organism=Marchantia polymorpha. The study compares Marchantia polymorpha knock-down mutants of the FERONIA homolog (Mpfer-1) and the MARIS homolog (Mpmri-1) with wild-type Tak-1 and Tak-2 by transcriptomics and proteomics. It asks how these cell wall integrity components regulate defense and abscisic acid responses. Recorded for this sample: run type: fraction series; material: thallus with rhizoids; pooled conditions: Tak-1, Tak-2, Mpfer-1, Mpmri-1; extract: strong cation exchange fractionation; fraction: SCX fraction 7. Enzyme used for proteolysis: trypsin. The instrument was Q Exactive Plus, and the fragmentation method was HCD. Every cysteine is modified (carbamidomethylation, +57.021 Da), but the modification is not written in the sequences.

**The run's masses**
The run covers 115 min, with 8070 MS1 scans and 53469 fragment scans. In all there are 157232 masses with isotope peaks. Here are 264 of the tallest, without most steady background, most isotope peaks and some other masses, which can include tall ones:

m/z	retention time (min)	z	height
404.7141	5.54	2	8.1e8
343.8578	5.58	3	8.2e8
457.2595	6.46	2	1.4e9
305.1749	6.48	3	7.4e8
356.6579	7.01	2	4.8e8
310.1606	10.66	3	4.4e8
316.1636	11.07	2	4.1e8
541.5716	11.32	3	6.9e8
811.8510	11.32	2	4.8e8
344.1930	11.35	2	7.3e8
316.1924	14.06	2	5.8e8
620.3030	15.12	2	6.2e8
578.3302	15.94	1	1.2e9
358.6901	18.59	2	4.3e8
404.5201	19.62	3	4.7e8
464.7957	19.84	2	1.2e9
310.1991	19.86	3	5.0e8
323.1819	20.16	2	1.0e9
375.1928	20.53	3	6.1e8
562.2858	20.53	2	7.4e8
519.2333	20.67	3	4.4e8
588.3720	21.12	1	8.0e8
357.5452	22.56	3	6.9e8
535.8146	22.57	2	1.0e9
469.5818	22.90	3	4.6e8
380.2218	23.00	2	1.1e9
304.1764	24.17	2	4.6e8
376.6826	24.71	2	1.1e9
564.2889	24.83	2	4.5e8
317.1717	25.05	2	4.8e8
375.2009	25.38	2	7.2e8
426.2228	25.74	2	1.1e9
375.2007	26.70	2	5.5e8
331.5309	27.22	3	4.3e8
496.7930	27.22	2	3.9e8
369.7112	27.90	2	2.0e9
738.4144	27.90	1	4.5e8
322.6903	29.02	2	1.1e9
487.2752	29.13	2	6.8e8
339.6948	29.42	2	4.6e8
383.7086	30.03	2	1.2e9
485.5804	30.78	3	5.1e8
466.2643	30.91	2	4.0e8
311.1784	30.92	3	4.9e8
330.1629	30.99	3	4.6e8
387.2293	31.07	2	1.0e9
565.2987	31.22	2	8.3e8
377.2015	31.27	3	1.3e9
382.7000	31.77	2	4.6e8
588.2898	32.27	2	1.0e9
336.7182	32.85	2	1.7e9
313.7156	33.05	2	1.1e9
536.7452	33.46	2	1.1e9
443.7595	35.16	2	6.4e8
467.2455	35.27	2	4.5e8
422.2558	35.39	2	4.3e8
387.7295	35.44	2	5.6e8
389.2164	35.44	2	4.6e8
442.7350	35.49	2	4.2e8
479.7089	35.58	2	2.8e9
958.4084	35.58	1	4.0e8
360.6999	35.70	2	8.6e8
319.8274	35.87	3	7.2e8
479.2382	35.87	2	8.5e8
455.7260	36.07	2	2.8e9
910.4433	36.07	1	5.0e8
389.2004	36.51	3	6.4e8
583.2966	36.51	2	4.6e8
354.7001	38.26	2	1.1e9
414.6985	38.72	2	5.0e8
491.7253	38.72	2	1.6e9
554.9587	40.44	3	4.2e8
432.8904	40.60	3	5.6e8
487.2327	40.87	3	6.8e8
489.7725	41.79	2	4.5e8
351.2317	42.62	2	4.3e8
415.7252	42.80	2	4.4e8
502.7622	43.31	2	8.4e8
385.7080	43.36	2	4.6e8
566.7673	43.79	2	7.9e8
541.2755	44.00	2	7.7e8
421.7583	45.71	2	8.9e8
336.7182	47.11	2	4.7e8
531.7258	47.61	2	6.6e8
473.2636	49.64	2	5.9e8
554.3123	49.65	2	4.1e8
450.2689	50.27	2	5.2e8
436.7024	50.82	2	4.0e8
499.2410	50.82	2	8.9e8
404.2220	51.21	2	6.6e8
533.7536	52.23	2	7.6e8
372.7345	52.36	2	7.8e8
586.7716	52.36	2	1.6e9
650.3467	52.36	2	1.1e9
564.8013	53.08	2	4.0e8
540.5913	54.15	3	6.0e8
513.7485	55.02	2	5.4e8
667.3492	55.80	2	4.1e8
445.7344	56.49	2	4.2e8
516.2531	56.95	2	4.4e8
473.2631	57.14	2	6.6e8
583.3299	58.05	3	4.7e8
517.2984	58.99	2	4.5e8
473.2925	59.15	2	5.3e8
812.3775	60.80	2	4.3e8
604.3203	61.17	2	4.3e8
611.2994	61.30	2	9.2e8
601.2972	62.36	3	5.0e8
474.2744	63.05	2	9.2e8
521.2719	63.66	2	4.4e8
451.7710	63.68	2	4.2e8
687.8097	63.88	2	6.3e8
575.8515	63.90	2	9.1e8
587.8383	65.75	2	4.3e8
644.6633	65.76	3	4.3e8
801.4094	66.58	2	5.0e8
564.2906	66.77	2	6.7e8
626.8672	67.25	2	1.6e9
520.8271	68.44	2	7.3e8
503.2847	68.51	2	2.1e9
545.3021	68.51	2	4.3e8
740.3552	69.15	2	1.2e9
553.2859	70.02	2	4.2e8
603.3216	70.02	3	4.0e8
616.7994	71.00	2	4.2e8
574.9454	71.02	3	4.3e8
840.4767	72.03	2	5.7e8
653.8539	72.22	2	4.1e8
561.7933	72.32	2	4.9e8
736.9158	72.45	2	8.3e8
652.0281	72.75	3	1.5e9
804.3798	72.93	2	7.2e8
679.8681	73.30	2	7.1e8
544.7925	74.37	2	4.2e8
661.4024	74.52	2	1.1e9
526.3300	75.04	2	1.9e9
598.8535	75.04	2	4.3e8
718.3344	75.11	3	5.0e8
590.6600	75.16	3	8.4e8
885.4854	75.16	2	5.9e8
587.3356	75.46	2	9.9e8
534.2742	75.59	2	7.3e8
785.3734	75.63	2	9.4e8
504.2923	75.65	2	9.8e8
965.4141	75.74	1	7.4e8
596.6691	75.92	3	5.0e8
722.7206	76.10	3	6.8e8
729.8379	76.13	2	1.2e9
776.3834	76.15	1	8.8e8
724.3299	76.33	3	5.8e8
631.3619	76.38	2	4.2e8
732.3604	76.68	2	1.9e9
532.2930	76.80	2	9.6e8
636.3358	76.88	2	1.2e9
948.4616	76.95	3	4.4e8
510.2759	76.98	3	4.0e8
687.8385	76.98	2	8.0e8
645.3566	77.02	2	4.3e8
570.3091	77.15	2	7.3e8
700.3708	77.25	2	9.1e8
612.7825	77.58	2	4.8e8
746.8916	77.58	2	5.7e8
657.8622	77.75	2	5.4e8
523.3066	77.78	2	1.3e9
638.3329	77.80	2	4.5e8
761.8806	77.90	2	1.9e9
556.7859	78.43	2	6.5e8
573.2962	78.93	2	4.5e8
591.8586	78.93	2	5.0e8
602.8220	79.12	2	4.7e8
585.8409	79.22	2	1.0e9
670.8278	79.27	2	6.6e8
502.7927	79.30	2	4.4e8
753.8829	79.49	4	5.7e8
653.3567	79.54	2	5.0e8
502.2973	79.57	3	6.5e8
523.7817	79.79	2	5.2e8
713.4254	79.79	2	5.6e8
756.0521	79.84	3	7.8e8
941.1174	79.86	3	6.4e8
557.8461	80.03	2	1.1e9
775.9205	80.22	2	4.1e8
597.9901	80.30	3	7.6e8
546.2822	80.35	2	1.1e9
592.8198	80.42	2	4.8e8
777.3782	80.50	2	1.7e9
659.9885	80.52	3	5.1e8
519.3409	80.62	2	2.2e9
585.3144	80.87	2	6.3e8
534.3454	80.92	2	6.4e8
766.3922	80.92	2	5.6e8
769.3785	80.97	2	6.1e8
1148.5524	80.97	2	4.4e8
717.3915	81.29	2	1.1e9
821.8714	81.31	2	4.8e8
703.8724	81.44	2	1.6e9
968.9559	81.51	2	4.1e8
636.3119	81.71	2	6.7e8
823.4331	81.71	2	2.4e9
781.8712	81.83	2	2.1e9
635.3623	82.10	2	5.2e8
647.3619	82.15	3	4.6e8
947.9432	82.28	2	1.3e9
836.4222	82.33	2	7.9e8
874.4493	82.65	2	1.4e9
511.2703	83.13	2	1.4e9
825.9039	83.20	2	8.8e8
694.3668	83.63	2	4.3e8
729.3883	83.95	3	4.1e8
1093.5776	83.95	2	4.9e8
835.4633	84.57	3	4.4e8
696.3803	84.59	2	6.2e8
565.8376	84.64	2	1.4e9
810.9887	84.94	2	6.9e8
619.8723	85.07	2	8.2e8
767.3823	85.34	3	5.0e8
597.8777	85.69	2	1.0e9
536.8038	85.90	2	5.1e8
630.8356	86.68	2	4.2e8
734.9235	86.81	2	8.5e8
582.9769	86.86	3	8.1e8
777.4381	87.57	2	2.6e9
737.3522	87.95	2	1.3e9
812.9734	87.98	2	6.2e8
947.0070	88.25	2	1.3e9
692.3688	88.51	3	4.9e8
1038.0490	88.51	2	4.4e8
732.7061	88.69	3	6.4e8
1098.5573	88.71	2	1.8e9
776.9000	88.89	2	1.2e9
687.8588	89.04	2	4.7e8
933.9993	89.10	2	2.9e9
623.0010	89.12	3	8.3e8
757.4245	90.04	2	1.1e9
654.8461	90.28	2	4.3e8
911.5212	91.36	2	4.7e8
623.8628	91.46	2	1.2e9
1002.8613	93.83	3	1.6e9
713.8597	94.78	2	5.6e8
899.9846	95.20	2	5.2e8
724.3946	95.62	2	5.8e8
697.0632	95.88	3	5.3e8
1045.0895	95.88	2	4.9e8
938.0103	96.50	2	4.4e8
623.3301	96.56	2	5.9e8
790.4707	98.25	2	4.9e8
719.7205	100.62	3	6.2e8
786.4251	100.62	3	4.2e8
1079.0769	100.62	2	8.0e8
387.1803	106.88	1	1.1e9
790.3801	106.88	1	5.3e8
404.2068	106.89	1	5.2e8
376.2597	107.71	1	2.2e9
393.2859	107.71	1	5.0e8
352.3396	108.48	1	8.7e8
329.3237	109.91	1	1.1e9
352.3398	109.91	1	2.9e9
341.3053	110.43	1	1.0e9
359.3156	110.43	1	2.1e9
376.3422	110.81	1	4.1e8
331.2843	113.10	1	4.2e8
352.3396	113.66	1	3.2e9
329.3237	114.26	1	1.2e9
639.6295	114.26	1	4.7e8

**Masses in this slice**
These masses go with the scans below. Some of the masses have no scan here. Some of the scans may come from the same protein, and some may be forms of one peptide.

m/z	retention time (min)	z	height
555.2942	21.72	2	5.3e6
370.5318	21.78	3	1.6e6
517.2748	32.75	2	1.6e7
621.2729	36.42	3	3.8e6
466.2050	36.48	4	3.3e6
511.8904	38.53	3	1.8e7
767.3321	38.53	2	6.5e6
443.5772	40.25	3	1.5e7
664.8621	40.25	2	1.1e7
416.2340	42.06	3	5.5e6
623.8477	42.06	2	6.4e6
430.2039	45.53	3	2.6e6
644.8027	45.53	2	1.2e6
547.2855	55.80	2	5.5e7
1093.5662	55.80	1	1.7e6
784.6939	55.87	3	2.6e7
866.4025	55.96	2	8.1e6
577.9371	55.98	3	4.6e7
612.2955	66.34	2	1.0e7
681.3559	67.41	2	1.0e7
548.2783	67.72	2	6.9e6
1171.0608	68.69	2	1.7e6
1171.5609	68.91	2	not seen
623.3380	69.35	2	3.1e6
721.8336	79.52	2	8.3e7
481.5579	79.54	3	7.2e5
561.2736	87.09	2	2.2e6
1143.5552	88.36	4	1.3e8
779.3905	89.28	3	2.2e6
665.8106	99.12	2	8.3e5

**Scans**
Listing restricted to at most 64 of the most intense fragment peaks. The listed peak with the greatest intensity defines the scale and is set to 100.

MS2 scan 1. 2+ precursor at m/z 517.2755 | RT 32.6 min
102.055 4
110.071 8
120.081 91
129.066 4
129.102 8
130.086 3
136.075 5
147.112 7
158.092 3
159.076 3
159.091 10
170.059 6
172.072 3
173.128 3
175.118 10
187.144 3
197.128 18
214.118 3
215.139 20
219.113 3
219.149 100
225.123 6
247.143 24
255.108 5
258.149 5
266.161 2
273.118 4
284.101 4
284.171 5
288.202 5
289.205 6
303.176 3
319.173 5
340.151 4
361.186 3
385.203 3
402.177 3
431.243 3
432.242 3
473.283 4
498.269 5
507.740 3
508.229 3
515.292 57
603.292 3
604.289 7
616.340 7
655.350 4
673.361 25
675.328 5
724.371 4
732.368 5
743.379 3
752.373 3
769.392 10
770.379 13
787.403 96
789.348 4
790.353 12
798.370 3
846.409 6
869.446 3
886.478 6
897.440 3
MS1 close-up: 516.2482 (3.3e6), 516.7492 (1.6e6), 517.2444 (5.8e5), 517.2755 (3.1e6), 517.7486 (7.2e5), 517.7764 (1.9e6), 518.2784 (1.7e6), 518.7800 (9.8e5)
Matched peaks: 175.118: y1 +R, 319.173: y3 +GS, 515.292: y5 +PV, 258.149: y5 2+, 616.340: y6 +T, 673.361: y7 +G, 787.403: y8 +N, 886.478: y9 +V, 247.143: b2 +FV, 361.186: b3 +N, 158.092: y1-NH3, 498.269: y5-NH3, 655.350: y7-H2O, 769.392: y8-H2O, 770.379: y8-NH3, 385.203: y8-H2O 2+, 869.446: y9-NH3, 219.149: a2, 159.076: internal GT, 172.072: internal NG, 197.128: internal PV, 214.118: internal VN, 255.108: internal NGT-H2O, 273.118: internal NGT, 120.081: imm F
Suggested sequence: FVNGTPVGSR, 0.99
Protein: Uncharacterized protein (MARPO_0040s0008, A0A2R6X2K1)

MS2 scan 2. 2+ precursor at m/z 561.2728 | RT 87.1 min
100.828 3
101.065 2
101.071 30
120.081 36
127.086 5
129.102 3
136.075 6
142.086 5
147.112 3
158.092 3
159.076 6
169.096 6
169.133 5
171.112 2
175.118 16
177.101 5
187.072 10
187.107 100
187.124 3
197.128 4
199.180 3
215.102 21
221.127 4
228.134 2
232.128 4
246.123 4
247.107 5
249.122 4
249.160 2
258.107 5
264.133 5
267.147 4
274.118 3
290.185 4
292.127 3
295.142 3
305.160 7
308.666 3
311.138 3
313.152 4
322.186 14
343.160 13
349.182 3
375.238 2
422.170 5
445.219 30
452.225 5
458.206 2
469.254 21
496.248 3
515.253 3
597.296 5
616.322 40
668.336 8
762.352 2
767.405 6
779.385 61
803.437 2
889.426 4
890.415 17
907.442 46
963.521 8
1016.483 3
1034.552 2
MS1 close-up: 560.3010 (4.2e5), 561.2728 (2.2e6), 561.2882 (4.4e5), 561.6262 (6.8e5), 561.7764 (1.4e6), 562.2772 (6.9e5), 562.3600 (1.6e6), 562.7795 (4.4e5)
Matched peaks: 175.118: y1 +R, 322.186: y2 +F, 469.254: y3 +F, 616.322: y4 +F, 308.666: y4 2+, 779.385: y5 +Y, 907.442: y6 +Q, 215.102: b2 +DV, 343.160: b3 +Q, 158.092: y1-NH3, 305.160: y2-NH3, 452.225: y3-NH3, 762.352: y5-NH3, 890.415: y6-NH3, 187.107: a2, 228.134: internal VQ, 264.133: internal QY-CO, 267.147: internal FF-CO, 292.127: internal QY, 295.142: internal FF, 311.138: internal YF, 458.206: internal YFF, 101.071: imm Q, 120.081: imm F, 136.075: imm Y
Suggested sequence: DVQYFFFR, 0.99
Protein: ethanolamine kinase (AXG93_4368s2090, A0A176VY64)

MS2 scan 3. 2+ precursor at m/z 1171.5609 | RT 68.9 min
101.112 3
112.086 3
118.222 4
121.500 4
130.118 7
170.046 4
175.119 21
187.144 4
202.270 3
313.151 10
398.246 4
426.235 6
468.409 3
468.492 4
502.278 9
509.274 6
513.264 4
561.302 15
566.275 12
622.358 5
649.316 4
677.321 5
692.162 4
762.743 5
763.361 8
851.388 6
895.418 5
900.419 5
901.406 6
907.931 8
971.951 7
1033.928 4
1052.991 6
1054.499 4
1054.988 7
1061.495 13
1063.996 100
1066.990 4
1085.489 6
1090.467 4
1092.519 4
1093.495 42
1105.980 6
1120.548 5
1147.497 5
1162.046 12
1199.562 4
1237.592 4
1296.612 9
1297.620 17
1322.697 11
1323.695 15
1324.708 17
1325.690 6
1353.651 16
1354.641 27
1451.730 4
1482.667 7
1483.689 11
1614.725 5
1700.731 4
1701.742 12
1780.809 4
Matched peaks: 175.119: y1 +R, 561.302: y5, 763.361: y7 +SD, 900.419: y8 +H, 1199.562: y11 +PTT, 1296.612: y12 +P, 1353.651: y13 +G, 677.321: y13 2+, 1482.667: y14 +E, 1700.731: y16 +SM, 1085.489: y10-NH3, 1054.499: y21-H2O 2+, 1054.988: y21-NH3 2+, 509.274: b6-H2O, 622.358: b7-H2O, 187.144: a2, 1162.046: parent-NH3 2+, 313.151: internal PSGA, 426.235: internal PSGAL, 513.264: internal PSGALS, 112.086: imm R-NH3, 1297.620: y12 isotope, 1701.742: y16 isotope
Suggested sequence: TLPSGALSMEGPPTTHSDTGIDR as its M+2 isotope, 0.90
Protein: Uncharacterized protein (MARPO_0040s0008, A0A2R6X2K1)

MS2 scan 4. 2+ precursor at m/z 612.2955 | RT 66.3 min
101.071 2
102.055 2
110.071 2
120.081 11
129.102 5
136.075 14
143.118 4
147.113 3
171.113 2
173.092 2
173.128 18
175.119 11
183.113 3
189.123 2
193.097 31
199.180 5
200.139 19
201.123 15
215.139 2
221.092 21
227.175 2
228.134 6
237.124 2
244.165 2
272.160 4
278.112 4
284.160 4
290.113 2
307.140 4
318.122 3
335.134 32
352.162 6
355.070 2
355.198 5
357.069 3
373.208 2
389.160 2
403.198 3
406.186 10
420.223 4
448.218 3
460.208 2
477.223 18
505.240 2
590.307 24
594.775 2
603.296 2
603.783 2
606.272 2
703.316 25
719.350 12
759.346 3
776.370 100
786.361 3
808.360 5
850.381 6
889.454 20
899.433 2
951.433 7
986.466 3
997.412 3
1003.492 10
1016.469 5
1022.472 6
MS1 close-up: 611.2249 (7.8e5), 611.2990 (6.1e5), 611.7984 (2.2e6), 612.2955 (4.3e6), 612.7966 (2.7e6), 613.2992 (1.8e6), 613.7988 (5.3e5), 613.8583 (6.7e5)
Matched peaks: 175.119: y1 +R, 406.186: y3 +AC, 477.223: y4 +A, 590.307: y5 +L, 719.350: y6 +E, 776.370: y7 +G, 1003.492: y9 +NI, 221.092: b2 +GY, 335.134: b3 +N, 448.218: b4 +I, 505.240: b5 +G, 318.122: y2-NH3, 389.160: y3-NH3, 759.346: y7-NH3, 986.466: y9-NH3, 193.097: a2, 307.140: a3, 420.223: a4, 603.783: parent-NH3 2+, 143.118: internal IG-CO, 171.113: internal IG, 200.139: internal NI-CO, 228.134: internal NI, 278.112: internal YN, 102.055: imm E, 136.075: imm Y
Suggested sequence: GYNIGELAACR, 0.99
Protein: Uncharacterized protein (MARPO_0040s0008, A0A2R6X2K1)

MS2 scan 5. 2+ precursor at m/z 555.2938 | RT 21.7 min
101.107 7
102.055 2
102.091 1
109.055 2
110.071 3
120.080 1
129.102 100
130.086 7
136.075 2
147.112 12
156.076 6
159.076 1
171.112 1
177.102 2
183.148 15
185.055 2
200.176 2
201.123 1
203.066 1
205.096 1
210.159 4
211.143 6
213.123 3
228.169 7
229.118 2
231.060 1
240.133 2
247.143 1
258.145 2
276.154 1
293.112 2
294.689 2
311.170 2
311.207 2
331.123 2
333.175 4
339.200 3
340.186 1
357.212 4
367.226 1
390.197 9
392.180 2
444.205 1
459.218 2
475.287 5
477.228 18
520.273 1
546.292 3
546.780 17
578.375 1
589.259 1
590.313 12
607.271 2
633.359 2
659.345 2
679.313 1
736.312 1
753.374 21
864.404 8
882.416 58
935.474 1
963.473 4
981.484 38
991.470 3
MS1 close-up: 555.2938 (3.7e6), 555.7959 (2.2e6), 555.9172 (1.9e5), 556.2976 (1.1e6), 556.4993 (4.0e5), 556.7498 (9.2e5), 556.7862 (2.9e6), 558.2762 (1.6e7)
Matched peaks: 147.112: y1 +K, 276.154: y2 +E, 333.175: y3 +G, 390.197: y4 +G, 477.228: y5 +S, 590.313: y6 +L, 753.374: y7 +Y, 882.416: y8 +E, 981.484: y9 +V, 228.169: b2 +KV, 357.212: b3 +E, 520.273: b4 +Y, 633.359: b5 +L, 963.473: b9, 129.102: y1-H2O, 130.086: y1-NH3, 258.145: y2-H2O, 459.218: y5-H2O, 864.404: y8-H2O, 210.159: b2-H2O, 211.143: b2-NH3, 339.200: b3-H2O, 340.186: b3-NH3, 101.107: a1, 200.176: a2, 935.474: a9, 546.292: parent-H2O 2+, 546.780: parent-NH3 2+, 201.123: internal LS, 229.118: internal VE, 293.112: internal EY, 331.123: internal SGGE, 392.180: internal VEY, 102.055: imm E, 136.075: imm Y
Suggested sequence: KVEYLSGGEK, 0.99
Protein: ABC transporter domain-containing protein (AXG93_531s1050, A0A176VQF0)

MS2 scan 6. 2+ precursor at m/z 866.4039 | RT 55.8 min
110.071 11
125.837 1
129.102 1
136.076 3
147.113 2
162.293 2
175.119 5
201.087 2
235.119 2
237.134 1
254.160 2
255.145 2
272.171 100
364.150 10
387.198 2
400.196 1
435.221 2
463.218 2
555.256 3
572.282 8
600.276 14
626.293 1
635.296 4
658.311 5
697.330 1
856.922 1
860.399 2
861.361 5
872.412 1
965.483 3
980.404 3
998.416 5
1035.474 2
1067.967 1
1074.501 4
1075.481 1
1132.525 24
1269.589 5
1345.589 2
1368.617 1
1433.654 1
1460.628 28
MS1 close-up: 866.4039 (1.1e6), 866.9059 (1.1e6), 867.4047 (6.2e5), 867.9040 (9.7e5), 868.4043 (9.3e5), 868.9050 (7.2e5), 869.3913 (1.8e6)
Matched peaks: 175.119: y1 +R, 272.171: y2 +P, 387.198: y3 +D, 658.311: y6 +GVD, 872.412: y8 +VD, 1035.474: y9 +Y, 1132.525: y10 +P, 1269.589: y11 +H, 635.296: y11 2+, 201.087: b2 +AE, 364.150: b3 +Y, 463.218: b4 +V, 600.276: b5 +H, 697.330: b6 +P, 860.399: b7 +Y, 1460.628: b13, 254.160: y2-H2O, 255.145: y2-NH3, 626.293: y11-H2O 2+, 435.221: a4, 572.282: a5, 235.119: internal HP, 237.134: internal VH, 400.196: internal YVH, 110.071: imm H, 136.076: imm Y
Suggested sequence: AEYVHPYVDGVDDPR, 0.99
Protein: Uncharacterized protein (MARPO_0040s0008, A0A2R6X2K1)

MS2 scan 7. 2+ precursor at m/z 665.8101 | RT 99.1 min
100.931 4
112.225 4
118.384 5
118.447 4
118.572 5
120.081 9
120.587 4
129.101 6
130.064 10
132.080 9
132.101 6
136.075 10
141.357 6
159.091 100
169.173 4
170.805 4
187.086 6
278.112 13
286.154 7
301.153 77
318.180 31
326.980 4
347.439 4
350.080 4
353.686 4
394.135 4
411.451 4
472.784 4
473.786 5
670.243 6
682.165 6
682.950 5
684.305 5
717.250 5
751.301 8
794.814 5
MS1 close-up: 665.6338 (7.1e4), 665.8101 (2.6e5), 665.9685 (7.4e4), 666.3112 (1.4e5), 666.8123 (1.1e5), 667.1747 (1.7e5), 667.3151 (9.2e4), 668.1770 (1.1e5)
Matched peaks: 132.101: y1 +L, 318.180: y2 +W, 278.112: b2 +YN, 670.243: b5 +YND, 286.154: internal VW, 136.075: imm Y, 159.091: imm W
Suggested sequence: YNYNDMLVWL, 0.70 or something else, 0.30
Protein: Coatomer subunit zeta (AXG93_3016s1040, A0A176WE36), if the peptide is right

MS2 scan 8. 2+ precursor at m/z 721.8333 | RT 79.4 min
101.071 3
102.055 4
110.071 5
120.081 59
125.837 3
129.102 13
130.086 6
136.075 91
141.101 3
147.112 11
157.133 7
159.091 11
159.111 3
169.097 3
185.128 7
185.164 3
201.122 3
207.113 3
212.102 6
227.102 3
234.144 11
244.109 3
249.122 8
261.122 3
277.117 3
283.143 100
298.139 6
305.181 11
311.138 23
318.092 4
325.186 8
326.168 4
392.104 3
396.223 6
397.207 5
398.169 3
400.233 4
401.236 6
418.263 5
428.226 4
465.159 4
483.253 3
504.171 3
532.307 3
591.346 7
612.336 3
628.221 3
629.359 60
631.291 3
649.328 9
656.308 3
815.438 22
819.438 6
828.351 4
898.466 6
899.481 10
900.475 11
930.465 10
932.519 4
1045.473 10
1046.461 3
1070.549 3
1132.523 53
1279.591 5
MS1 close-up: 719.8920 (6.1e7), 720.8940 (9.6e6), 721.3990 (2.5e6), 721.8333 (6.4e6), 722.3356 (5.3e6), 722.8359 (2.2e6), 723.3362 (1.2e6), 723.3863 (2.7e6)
Matched peaks: 147.112: y1 +K, 234.144: y2 +S, 305.181: y3 +A, 418.263: y4 +L, 532.307: y5 +N, 629.359: y6 +P, 815.438: y7 +W, 930.465: y8 +D, 1132.523: y10 +SD, 1279.591: y11 +F, 311.138: b2 +YF, 398.169: b3 +S, 628.221: b5 +DD, 129.102: y1-H2O, 130.086: y1-NH3, 401.236: y4-NH3, 612.336: y6-NH3, 631.291: y11-H2O 2+, 283.143: a2, 157.133: internal LA-CO, 185.128: internal LA, 212.102: internal PN, 318.092: internal SDD, 325.186: internal PNL, 396.223: internal PNLA, 465.159: internal FSDD, 483.253: internal PNLAS, 504.171: internal SDDW, 120.081: imm F, 136.075: imm Y, 159.091: imm W
Suggested sequence: YFSDDWPNLASK, 0.99
Protein: Coatomer subunit zeta (AXG93_3016s1040, A0A176WE36)

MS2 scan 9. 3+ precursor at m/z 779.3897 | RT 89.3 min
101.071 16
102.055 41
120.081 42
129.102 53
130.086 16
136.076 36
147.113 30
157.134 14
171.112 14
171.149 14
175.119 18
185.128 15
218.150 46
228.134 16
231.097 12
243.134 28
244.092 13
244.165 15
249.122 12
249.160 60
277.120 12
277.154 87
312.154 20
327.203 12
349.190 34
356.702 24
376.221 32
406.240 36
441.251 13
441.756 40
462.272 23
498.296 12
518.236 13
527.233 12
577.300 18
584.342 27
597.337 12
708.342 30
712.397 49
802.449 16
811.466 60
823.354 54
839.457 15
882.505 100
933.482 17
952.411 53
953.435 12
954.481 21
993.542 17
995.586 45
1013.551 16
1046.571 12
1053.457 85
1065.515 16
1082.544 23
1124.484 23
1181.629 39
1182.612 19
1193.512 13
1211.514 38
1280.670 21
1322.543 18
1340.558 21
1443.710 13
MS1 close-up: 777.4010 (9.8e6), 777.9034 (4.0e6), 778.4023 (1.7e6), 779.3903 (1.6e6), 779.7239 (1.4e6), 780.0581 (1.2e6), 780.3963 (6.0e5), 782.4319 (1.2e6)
Matched peaks: 147.113: y1 +K, 218.150: y2 +A, 349.190: y3 +M, 462.272: y4 +L, 577.300: y5 +D, 708.342: y6 +M, 952.411: y8 +ED, 1053.457: y9 +T, 527.233: y9 2+, 1124.484: y10 +A, 1211.514: y11 +S, 1340.558: y12 +E, 584.342: b5, 712.397: b6 +Q, 356.702: b6 2+, 811.466: b7 +V, 406.240: b7 2+, 882.505: b8 +A, 441.756: b8 2+, 995.586: b9 +L, 498.296: b9 2+, 129.102: y1-H2O, 130.086: y1-NH3, 1193.512: y11-H2O, 1322.543: y12-H2O, 597.337: b11-H2O 2+, 157.134: internal AL-CO, 171.112: internal VA, 185.128: internal AL, 228.134: internal VQ, 231.097: internal TE, 243.134: internal LE, 244.092: internal EN, 327.203: internal VQV, 101.071: imm Q, 102.055: imm E
Suggested sequence: KLENVQVALESATEDMDLMAK as its M+1 isotope, 0.99
Protein: ABC transporter domain-containing protein (AXG93_531s1050, A0A176VQF0)

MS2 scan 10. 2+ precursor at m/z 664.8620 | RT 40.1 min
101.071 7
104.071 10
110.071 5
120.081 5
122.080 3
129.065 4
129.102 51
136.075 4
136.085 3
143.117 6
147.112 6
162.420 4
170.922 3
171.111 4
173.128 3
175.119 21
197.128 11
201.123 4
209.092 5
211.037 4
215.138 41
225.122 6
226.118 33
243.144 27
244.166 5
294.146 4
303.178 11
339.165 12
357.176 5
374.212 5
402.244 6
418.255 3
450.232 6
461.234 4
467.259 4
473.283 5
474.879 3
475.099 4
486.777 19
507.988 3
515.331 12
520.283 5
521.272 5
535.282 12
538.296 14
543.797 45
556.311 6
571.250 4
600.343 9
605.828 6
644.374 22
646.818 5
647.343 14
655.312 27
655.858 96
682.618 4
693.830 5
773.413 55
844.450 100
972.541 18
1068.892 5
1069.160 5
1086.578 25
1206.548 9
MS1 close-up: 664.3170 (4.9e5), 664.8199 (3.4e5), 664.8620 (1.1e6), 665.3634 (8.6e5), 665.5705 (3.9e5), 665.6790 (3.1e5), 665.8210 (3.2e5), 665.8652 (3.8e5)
Matched peaks: 175.119: y1 +R, 303.178: y2 +Q, 402.244: y3 +V, 515.331: y4 +L, 644.374: y5 +E, 773.413: y6 +E, 844.450: y7 +A, 972.541: y8 +K, 486.777: y8 2+, 1086.578: y9 +N, 543.797: y9 2+, 600.343: y10 2+ +I, 357.176: b3 +EIN, 556.311: b5 +KA, 535.282: y9-NH3 2+, 225.122: b2-H2O, 339.165: b3-H2O, 467.259: b4-H2O, 538.296: b5-H2O, 215.138: a2, 655.858: parent-H2O 2+, 243.144: internal NK, 101.071: imm Q
Suggested sequence: EINKAEELVQR, 0.99
Protein: ABC transporter domain-containing protein (AXG93_531s1050, A0A176VQF0)

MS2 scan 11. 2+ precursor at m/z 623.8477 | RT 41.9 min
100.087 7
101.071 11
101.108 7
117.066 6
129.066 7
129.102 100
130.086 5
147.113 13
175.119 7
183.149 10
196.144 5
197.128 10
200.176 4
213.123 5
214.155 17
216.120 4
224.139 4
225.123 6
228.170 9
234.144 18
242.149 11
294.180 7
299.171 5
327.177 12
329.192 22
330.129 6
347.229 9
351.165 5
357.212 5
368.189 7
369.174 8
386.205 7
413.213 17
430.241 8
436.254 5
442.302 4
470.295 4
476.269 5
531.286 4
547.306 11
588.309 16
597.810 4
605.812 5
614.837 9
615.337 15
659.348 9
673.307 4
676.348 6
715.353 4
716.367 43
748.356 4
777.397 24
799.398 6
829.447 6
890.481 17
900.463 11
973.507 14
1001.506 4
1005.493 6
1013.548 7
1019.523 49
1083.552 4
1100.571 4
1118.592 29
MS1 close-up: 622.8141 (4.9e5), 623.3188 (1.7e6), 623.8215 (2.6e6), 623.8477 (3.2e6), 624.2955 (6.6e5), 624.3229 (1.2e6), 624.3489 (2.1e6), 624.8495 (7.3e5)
Matched peaks: 147.113: y1 +K, 234.144: y2 +S, 347.229: y3 +L, 476.269: y4 +E, 547.306: y5 +A, 676.348: y6 +E, 777.397: y7 +T, 890.481: y8 +I, 1019.523: y9 +E, 1118.592: y10 +V, 228.170: b2 +KV, 357.212: b3 +E, 470.295: b4 +I, 900.463: b8, 1013.548: b9 +L, 1100.571: b10 +S, 129.102: y1-H2O, 130.086: y1-NH3, 1001.506: y9-H2O, 1083.552: b10-NH3, 101.108: a1, 200.176: a2, 442.302: a4, 614.837: parent-H2O 2+, 615.337: parent-NH3 2+, 330.129: internal EAE
Suggested sequence: KVEITEAELSK, 0.99
Protein: ethanolamine kinase (AXG93_4368s2090, A0A176VY64)

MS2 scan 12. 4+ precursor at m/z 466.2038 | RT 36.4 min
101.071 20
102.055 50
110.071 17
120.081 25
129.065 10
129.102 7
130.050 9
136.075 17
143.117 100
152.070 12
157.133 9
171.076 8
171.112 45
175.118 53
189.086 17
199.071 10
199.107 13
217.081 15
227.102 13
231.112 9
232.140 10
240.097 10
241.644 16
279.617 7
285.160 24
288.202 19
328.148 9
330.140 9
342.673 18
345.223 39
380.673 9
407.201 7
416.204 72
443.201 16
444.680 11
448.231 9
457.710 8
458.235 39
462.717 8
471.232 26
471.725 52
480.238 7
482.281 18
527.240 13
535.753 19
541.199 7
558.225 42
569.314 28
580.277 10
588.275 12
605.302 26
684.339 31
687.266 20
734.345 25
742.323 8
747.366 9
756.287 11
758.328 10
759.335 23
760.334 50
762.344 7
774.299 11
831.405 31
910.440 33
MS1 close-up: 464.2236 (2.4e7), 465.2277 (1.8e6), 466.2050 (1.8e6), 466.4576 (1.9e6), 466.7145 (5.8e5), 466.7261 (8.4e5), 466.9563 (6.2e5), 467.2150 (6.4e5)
Matched peaks: 175.118: y1 +R, 288.202: y2 +L, 345.223: y3 +G, 482.281: y4 +H, 241.644: y4 2+, 569.314: y5 +S, 285.160: y5 2+, 684.339: y6 +D, 342.673: y6 2+, 831.405: y7 +F, 416.204: y7 2+, 480.238: y8 2+ +Q, 588.275: y10 2+ +SE, 443.201: b4, 558.225: b5 +D, 279.617: b5 2+, 687.266: b6 +E, 774.299: b7 +S, 407.201: y7-H2O 2+, 471.232: y8-H2O 2+, 471.725: y8-NH3 2+, 535.753: y9-H2O 2+, 758.328: y13-H2O 2+, 541.199: b5-NH3, 756.287: b7-H2O, 143.117: internal GL-CO, 171.112: internal GL, 189.086: internal ES-CO, 199.071: internal ES-H2O, 217.081: internal ES, 101.071: imm Q, 102.055: imm E, 110.071: imm H, 120.081: imm F
Suggested sequence: DGRNDESEQFDSHGLR, 0.90
Protein: Uncharacterized protein (MARPO_0040s0008, A0A2R6X2K1)

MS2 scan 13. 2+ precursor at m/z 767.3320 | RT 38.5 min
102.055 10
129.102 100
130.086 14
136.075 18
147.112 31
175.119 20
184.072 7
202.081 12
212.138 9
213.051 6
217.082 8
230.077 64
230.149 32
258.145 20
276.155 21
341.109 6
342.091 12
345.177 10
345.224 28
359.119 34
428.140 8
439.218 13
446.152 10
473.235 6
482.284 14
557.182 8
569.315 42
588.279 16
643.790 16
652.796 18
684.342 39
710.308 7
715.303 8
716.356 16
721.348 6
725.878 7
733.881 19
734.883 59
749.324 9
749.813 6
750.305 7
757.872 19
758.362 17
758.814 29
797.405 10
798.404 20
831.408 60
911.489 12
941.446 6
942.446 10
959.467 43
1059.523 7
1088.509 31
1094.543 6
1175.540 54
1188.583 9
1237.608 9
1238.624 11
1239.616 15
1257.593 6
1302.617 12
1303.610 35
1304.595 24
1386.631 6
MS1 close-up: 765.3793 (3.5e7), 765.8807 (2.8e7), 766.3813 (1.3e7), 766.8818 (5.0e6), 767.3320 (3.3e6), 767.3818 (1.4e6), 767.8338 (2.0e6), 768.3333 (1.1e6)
Compared with scan 12, this peptide measures about 328.14 Da lighter. The peaks in common include that scan's y1, y3, y4, y5, y6, y7 and y10 2+. Moved by the same mass: scan 12's b6 to 359.119 (b3 here), b7 to 446.152 (b4 here).
Matched peaks: 175.119: y1 +R, 345.224: y3 +GL, 482.284: y4 +H, 569.315: y5 +S, 684.342: y6 +D, 831.408: y7 +F, 959.467: y8 +Q, 1088.509: y9 +E, 1175.540: y10 +S, 588.279: y10 2+, 1304.595: y11 +E, 652.796: y11 2+, 710.308: y12 2+ +D, 230.077: b2 +ND, 359.119: b3 +E, 446.152: b4 +S, 942.446: y8-NH3, 643.790: y11-H2O 2+, 213.051: b2-NH3, 341.109: b3-H2O, 342.091: b3-NH3, 428.140: b4-H2O, 557.182: b5-H2O, 202.081: a2, 758.814: parent-NH3 2+, 217.082: internal ES, 102.055: imm E
Suggested sequence: NDESEQFDSHGLR, 0.99
Protein: Uncharacterized protein (MARPO_0040s0008, A0A2R6X2K1)

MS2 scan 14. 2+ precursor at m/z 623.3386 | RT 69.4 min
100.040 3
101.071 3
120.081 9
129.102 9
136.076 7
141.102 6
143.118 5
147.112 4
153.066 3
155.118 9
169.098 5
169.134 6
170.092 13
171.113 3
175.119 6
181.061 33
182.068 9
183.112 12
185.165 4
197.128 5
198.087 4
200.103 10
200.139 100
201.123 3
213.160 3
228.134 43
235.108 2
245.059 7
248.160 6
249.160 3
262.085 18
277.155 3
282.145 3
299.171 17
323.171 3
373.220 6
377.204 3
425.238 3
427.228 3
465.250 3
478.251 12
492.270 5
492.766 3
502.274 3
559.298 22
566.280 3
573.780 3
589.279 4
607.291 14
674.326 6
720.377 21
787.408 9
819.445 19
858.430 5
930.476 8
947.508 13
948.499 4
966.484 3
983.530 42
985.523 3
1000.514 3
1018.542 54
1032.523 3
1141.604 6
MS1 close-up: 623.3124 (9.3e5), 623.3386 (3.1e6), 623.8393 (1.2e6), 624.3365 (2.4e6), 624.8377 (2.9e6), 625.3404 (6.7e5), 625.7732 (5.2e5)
Matched peaks: 147.112: y1 +K, 248.160: y2 +T, 377.204: y3 +E, 478.251: y4 +T, 607.291: y5 +E, 720.377: y6 +I, 819.445: y7 +V, 947.508: y8 +Q, 1018.542: y9 +A, 228.134: b2 +NI, 299.171: b3 +A, 427.228: b4 +Q, 129.102: y1-H2O, 589.279: y5-H2O, 930.476: y8-NH3, 465.250: y8-H2O 2+, 282.145: b3-NH3, 200.139: a2, 185.165: internal VI-CO, 200.103: internal AQ, 213.160: internal VI, 101.071: imm Q
Suggested sequence: NIAQVIETETK, 0.99
Protein: t-SNARE coiled-coil homology domain-containing protein (AXG93_2515s1410, A0A176W681)
Looks chimeric with: NM(ox)PVIDWPTR, 2+, precursor 622.81. Ions: 175.119: y1, 262.085: b2, 373.220: y3, 559.298: y4, 674.326: y5, 787.408: y6, 983.530: y8

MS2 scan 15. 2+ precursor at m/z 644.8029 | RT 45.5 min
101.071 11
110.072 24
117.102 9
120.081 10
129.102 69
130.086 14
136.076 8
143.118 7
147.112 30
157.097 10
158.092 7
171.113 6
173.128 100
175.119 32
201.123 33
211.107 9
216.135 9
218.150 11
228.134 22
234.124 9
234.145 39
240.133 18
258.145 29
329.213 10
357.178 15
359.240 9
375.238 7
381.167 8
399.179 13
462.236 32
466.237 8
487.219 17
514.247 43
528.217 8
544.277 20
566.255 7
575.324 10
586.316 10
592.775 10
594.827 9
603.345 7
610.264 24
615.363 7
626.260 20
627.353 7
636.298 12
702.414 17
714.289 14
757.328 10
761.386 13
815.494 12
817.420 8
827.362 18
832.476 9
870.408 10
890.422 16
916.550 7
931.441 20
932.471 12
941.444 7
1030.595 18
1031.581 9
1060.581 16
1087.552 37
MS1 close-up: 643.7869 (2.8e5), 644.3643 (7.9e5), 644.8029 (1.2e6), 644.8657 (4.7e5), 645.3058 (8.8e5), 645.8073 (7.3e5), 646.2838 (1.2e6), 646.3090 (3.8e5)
Matched peaks: 147.112: y1 +K, 234.145: y2 +S, 462.236: y4 +PM, 575.324: y5 +I, 761.386: y7 +AD, 890.422: y8 +E, 514.247: y9 2+ +H, 399.179: b3 +NFH, 528.217: b4 +E, 714.289: b6 +AD, 827.362: b7 +I, 129.102: y1-H2O, 130.086: y1-NH3, 216.135: y2-H2O, 381.167: b3-H2O, 234.124: a2, 636.298: parent-NH3 2+, 110.072: imm H, 120.081: imm F
Suggested sequence: NFHEADIPMSK, 0.99
Protein: ethanolamine kinase (AXG93_4368s2090, A0A176VY64)

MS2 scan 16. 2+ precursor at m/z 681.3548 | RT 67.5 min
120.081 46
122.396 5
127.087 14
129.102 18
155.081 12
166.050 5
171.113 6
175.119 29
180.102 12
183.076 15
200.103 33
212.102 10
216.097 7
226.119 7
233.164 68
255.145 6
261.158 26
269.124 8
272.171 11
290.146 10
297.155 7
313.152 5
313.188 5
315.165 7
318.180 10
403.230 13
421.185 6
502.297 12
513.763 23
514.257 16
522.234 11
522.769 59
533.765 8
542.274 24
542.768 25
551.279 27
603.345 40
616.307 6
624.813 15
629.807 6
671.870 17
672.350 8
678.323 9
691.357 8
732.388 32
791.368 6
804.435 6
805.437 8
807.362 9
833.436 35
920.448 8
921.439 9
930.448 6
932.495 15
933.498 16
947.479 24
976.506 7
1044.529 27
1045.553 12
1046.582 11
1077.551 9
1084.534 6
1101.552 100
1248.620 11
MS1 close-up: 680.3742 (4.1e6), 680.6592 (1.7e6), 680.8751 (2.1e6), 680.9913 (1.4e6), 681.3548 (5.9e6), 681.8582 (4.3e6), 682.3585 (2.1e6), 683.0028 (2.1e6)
Matched peaks: 175.119: y1 +R, 290.146: y2 +D, 403.230: y3 +I, 502.297: y4 +V, 603.345: y5 +T, 732.388: y6 +E, 833.436: y7 +T, 947.479: y8 +N, 1044.529: y9 +P, 522.769: y9 2+, 1101.552: y10 +G, 551.279: y10 2+, 1248.620: y11 +F, 624.813: y11 2+, 261.158: b2 +IF, 318.180: b3 +G, 930.448: y8-NH3, 513.763: y9-H2O 2+, 514.257: y9-NH3 2+, 1084.534: y10-NH3, 542.274: y10-H2O 2+, 542.768: y10-NH3 2+, 233.164: a2, 672.350: parent-H2O 2+, 127.087: internal GP-CO, 155.081: internal GP, 212.102: internal PN, 216.097: internal NT, 269.124: internal GPN, 313.152: internal PNT, 120.081: imm F
Suggested sequence: IFGPNTETVIDR, 0.99
Protein: ethanolamine kinase (AXG93_4368s2090, A0A176VY64)

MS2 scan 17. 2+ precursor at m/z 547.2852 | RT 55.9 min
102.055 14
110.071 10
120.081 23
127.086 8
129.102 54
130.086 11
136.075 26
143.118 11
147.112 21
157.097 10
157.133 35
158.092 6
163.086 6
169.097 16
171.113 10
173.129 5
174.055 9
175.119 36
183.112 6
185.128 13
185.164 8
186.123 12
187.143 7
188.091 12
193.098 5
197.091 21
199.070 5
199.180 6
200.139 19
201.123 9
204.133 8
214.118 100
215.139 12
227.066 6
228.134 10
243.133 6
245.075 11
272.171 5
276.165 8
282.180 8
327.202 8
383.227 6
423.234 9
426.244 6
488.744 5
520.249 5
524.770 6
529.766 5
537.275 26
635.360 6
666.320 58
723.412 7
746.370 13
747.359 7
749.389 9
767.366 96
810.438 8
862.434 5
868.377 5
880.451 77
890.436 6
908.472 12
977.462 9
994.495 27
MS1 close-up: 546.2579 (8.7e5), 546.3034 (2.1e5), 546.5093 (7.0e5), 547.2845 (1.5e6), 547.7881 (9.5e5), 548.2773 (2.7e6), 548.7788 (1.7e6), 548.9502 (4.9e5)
Matched peaks: 175.119: y1 +R, 276.165: y2 +T, 423.234: y3 +F, 537.275: y4 +N, 666.320: y5 +E, 767.366: y6 +T, 880.451: y7 +L, 994.495: y8 +N, 214.118: b2 +VN, 327.202: b3 +L, 158.092: y1-NH3, 520.249: y4-NH3, 862.434: y7-H2O, 977.462: y8-NH3, 488.744: y8-H2O 2+, 197.091: b2-NH3, 186.123: a2, 187.143: internal LT-CO, 200.139: internal NL-CO, 215.139: internal LT, 228.134: internal NL, 102.055: imm E, 120.081: imm F
Suggested sequence: VNLTENFTR, 0.99
Protein: Uncharacterized protein (MARPO_0040s0008, A0A2R6X2K1)

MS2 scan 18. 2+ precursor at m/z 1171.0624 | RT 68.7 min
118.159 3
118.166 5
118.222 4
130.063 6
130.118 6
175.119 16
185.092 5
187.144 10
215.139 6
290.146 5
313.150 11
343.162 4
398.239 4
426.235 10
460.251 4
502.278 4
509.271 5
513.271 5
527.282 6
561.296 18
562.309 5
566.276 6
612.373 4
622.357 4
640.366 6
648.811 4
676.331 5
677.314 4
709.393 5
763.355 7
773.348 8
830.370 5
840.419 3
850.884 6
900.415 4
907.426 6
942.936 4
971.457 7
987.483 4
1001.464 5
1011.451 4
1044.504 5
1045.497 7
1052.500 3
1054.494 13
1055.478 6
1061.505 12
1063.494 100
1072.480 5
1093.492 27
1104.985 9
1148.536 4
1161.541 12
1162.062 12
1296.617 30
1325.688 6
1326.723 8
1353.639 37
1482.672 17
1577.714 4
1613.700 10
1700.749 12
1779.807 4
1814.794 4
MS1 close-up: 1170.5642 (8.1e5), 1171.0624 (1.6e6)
Matched peaks: 175.119: y1 +R, 290.146: y2 +D, 460.251: y4 +GI, 561.296: y5 +T, 676.331: y6 +D, 763.355: y7 +S, 900.415: y8 +H, 1001.464: y9 +T, 1296.617: y12 +PPT, 648.811: y12 2+, 1353.639: y13 +G, 677.314: y13 2+, 1482.672: y14 +E, 1613.700: y15 +M, 1700.749: y16 +S, 850.884: y16 2+, 907.426: y17 2+ +L, 942.936: y18 2+ +A, 971.457: y19 2+ +G, 1063.494: y21 2+ +PS, 215.139: b2 +TL, 527.282: b6, 640.366: b7 +L, 987.483: b10 +SME, 1044.504: b11 +G, 1779.807: b18, 1054.494: y21-H2O 2+, 509.271: b6-H2O, 622.357: b7-H2O, 709.393: b8-H2O, 840.419: b9-H2O, 187.144: a2, 612.373: a7, 1161.541: parent-H2O 2+, 1162.062: parent-NH3 2+, 185.092: internal PS, 313.150: internal PSGA, 426.235: internal PSGAL
Suggested sequence: TLPSGALSMEGPPTTHSDTGIDR as its M+1 isotope, 0.99
Protein: Uncharacterized protein (MARPO_0040s0008, A0A2R6X2K1)

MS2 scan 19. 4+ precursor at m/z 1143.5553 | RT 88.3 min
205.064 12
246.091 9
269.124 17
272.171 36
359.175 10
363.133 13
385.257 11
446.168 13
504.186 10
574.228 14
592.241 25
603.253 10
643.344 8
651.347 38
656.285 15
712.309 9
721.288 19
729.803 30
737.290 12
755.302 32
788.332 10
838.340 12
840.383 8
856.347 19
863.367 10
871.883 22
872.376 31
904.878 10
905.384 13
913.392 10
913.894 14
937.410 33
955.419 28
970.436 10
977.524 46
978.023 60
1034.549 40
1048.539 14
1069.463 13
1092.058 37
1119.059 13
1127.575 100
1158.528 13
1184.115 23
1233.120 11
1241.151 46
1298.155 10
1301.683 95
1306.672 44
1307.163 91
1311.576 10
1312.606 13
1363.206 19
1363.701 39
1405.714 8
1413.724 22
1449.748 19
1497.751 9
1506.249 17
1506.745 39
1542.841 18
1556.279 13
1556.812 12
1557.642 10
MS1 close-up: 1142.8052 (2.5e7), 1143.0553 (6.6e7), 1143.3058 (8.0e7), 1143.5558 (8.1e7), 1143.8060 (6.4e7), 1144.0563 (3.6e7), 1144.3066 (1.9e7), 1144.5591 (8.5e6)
Matched peaks: none
Suggested sequence: unknown

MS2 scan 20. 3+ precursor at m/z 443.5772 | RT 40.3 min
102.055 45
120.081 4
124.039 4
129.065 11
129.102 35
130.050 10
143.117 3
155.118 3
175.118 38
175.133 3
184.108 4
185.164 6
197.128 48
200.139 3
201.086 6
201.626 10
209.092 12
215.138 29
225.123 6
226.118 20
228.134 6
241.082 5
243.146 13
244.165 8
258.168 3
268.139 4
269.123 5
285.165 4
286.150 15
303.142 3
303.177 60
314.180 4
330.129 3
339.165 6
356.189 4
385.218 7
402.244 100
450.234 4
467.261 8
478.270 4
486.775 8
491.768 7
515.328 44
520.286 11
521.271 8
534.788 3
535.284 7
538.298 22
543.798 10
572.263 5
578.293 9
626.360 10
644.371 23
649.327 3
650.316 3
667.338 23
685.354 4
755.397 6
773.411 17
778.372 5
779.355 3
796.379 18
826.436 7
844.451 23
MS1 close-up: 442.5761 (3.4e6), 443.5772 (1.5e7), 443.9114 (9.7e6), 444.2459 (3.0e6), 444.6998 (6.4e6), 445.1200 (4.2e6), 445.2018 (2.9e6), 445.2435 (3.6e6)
Same neutral mass as scan 10, at another charge and at about the same time. Recurring here: scan 10's y2, y3, y4, y5, y6, y7, y8 2+ and y9 2+.
Matched peaks: 175.118: y1 +R, 303.177: y2 +Q, 402.244: y3 +V, 201.626: y3 2+, 515.328: y4 +L, 258.168: y4 2+, 644.371: y5 +E, 773.411: y6 +E, 844.451: y7 +A, 486.775: y8 2+ +K, 543.798: y9 2+ +N, 685.354: b6, 285.165: y2-H2O, 286.150: y2-NH3, 385.218: y3-NH3, 626.360: y5-H2O, 755.397: y6-H2O, 826.436: y7-H2O, 534.788: y9-H2O 2+, 535.284: y9-NH3 2+, 225.123: b2-H2O, 339.165: b3-H2O, 467.261: b4-H2O, 538.298: b5-H2O, 667.338: b6-H2O, 796.379: b7-H2O, 102.055: a1, 215.138: a2, 200.139: internal KA, 201.086: internal AE, 228.134: internal IN, 243.146: internal NK, 314.180: internal NKA, 330.129: internal AEE
Suggested sequence: EINKAEELVQR, 0.99
Protein: ABC transporter domain-containing protein (AXG93_531s1050, A0A176VQF0)

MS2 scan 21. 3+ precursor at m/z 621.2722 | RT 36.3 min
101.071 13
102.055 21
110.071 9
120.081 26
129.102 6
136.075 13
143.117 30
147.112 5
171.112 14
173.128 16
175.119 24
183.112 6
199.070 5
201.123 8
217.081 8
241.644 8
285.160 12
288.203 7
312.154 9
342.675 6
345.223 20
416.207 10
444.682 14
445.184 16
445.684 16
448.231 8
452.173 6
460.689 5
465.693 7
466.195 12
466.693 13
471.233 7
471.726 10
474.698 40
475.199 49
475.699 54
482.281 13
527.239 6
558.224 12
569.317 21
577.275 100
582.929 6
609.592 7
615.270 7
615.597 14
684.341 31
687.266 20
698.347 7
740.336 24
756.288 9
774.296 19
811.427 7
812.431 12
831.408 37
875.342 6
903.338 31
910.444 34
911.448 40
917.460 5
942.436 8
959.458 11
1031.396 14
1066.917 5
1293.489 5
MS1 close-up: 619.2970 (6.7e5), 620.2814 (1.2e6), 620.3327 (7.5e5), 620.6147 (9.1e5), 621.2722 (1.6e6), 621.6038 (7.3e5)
Same neutral mass as scan 12, in a different charge state and at about the same time. Shared peaks include scan 12's y4, y4 2+, y5, y5 2+, y6, y6 2+, y7 and y7 2+.
Matched peaks: 175.119: y1 +R, 288.203: y2 +L, 345.223: y3 +G, 482.281: y4 +H, 241.644: y4 2+, 569.317: y5 +S, 285.160: y5 2+, 684.341: y6 +D, 342.675: y6 2+, 831.408: y7 +F, 416.207: y7 2+, 959.458: y8 +Q, 582.929: y15 3+, 558.224: b5, 687.266: b6 +E, 774.296: b7 +S, 903.338: b8 +E, 452.173: b8 2+, 1031.396: b9 +Q, 1293.489: b11 +FD, 942.436: y8-NH3, 471.233: y8-H2O 2+, 471.726: y8-NH3 2+, 756.288: b7-H2O, 875.342: a8, 615.270: parent-H2O 3+, 615.597: parent-NH3 3+, 101.071: imm Q, 102.055: imm E, 110.071: imm H, 120.081: imm F
Suggested sequence: DGRNDESEQFDSHGLR, 0.99
Protein: Uncharacterized protein (MARPO_0040s0008, A0A2R6X2K1)

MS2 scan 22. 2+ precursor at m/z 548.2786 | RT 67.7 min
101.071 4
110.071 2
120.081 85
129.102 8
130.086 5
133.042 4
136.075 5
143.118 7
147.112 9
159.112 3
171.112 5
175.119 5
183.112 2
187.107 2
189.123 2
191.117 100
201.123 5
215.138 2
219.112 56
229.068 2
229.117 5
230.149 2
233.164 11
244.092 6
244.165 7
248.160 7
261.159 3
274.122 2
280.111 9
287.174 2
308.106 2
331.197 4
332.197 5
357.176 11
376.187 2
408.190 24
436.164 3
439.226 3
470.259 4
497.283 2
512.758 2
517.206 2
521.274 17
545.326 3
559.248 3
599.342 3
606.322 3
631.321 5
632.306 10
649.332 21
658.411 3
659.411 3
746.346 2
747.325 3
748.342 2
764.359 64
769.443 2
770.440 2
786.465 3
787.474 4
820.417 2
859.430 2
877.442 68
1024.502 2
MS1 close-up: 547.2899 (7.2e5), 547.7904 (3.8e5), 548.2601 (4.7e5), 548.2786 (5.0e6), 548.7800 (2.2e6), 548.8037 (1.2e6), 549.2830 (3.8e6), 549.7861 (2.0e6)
Matched peaks: 147.112: y1 +K, 248.160: y2 +T, 408.190: y3 +C, 521.274: y4 +L, 649.332: y5 +Q, 764.359: y6 +D, 877.442: y7 +L, 439.226: y7 2+, 1024.502: y8 +F, 512.758: y8 2+, 219.112: b2 +AF, 332.197: b3 +L, 129.102: y1-H2O, 130.086: y1-NH3, 230.149: y2-H2O, 631.321: y5-H2O, 632.306: y5-NH3, 746.346: y6-H2O, 747.325: y6-NH3, 859.430: y7-H2O, 191.117: a2, 201.123: internal LD-CO, 229.117: internal LD, 233.164: internal FL-CO, 244.092: internal DQ, 261.159: internal FL, 274.122: internal LC, 357.176: internal LDQ, 376.187: internal FLD, 470.259: internal LDQL, 517.206: internal DQLC, 101.071: imm Q, 120.081: imm F, 133.042: imm C(cam)
Suggested sequence: AFLDQLCTK, 0.99
Protein: ABC transporter domain-containing protein (AXG93_531s1050, A0A176VQF0)

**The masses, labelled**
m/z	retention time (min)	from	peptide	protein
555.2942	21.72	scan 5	KVEYLSGGEK	ABC transporter domain-containing protein (A0A176VQF0)
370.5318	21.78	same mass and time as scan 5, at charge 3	KVEYLSGGEK	ABC transporter domain-containing protein (A0A176VQF0)
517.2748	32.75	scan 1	FVNGTPVGSR	Uncharacterized protein (A0A2R6X2K1)
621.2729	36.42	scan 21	DGRNDESEQFDSHGLR	Uncharacterized protein (A0A2R6X2K1)
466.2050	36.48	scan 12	DGRNDESEQFDSHGLR	Uncharacterized protein (A0A2R6X2K1)
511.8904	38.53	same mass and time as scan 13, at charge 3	NDESEQFDSHGLR	Uncharacterized protein (A0A2R6X2K1)
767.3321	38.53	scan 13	NDESEQFDSHGLR	Uncharacterized protein (A0A2R6X2K1)
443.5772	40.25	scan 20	EINKAEELVQR	ABC transporter domain-containing protein (A0A176VQF0)
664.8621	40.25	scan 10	EINKAEELVQR	ABC transporter domain-containing protein (A0A176VQF0)
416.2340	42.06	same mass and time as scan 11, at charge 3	KVEITEAELSK	ethanolamine kinase (A0A176VY64)
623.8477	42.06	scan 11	KVEITEAELSK	ethanolamine kinase (A0A176VY64)
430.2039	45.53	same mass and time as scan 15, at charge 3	NFHEADIPMSK	ethanolamine kinase (A0A176VY64)
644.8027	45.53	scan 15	NFHEADIPMSK	ethanolamine kinase (A0A176VY64)
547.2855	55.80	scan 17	VNLTENFTR	Uncharacterized protein (A0A2R6X2K1)
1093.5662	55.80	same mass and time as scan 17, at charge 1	VNLTENFTR	Uncharacterized protein (A0A2R6X2K1)
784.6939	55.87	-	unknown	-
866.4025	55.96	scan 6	AEYVHPYVDGVDDPR	Uncharacterized protein (A0A2R6X2K1)
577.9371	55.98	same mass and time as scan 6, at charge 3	AEYVHPYVDGVDDPR	Uncharacterized protein (A0A2R6X2K1)
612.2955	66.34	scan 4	GYNIGELAACR	Uncharacterized protein (A0A2R6X2K1)
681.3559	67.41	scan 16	IFGPNTETVIDR	ethanolamine kinase (A0A176VY64)
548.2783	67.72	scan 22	AFLDQLCTK	ABC transporter domain-containing protein (A0A176VQF0)
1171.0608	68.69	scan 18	TLPSGALSMEGPPTTHSDTGIDR as its M+1 isotope	Uncharacterized protein (A0A2R6X2K1)
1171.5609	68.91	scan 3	TLPSGALSMEGPPTTHSDTGIDR as its M+2 isotope	Uncharacterized protein (A0A2R6X2K1)
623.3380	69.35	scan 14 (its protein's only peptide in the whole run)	NIAQVIETETK	t-SNARE coiled-coil homology domain-containing protein (A0A176W681) (rests on one peptide)
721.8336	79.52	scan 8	YFSDDWPNLASK	Coatomer subunit zeta (A0A176WE36)
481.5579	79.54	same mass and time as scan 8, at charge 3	YFSDDWPNLASK	Coatomer subunit zeta (A0A176WE36)
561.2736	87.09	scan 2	DVQYFFFR	ethanolamine kinase (A0A176VY64)
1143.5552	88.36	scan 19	unknown	-
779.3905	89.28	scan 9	KLENVQVALESATEDMDLMAK as its M+1 isotope	ABC transporter domain-containing protein (A0A176VQF0)
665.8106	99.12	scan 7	YNYNDMLVWL (uncertain)	Coatomer subunit zeta (A0A176WE36), if the peptide is right

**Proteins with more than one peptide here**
- Scans 1, 3, 4, 6, 12, 13, 17, 18 and 21: 7 peptides of Uncharacterized protein (MARPO_0040s0008, A0A2R6X2K1). These scans cover residues 134-149, 509-523, 562-570, 599-621, 636-645 and 720-730 of its 813 residues.
- Scans 2, 11, 15 and 16: 4 peptides of ethanolamine kinase (AXG93_4368s2090, A0A176VY64). These scans cover residues 74-85, 142-152, 266-273 and 285-295 of its 357 residues.
- Scans 5, 9, 10, 20 and 22: 4 peptides of ABC transporter domain-containing protein (AXG93_531s1050, A0A176VQF0). These scans cover residues 369-389, 491-499, 539-549 and 714-723 of its 866 residues.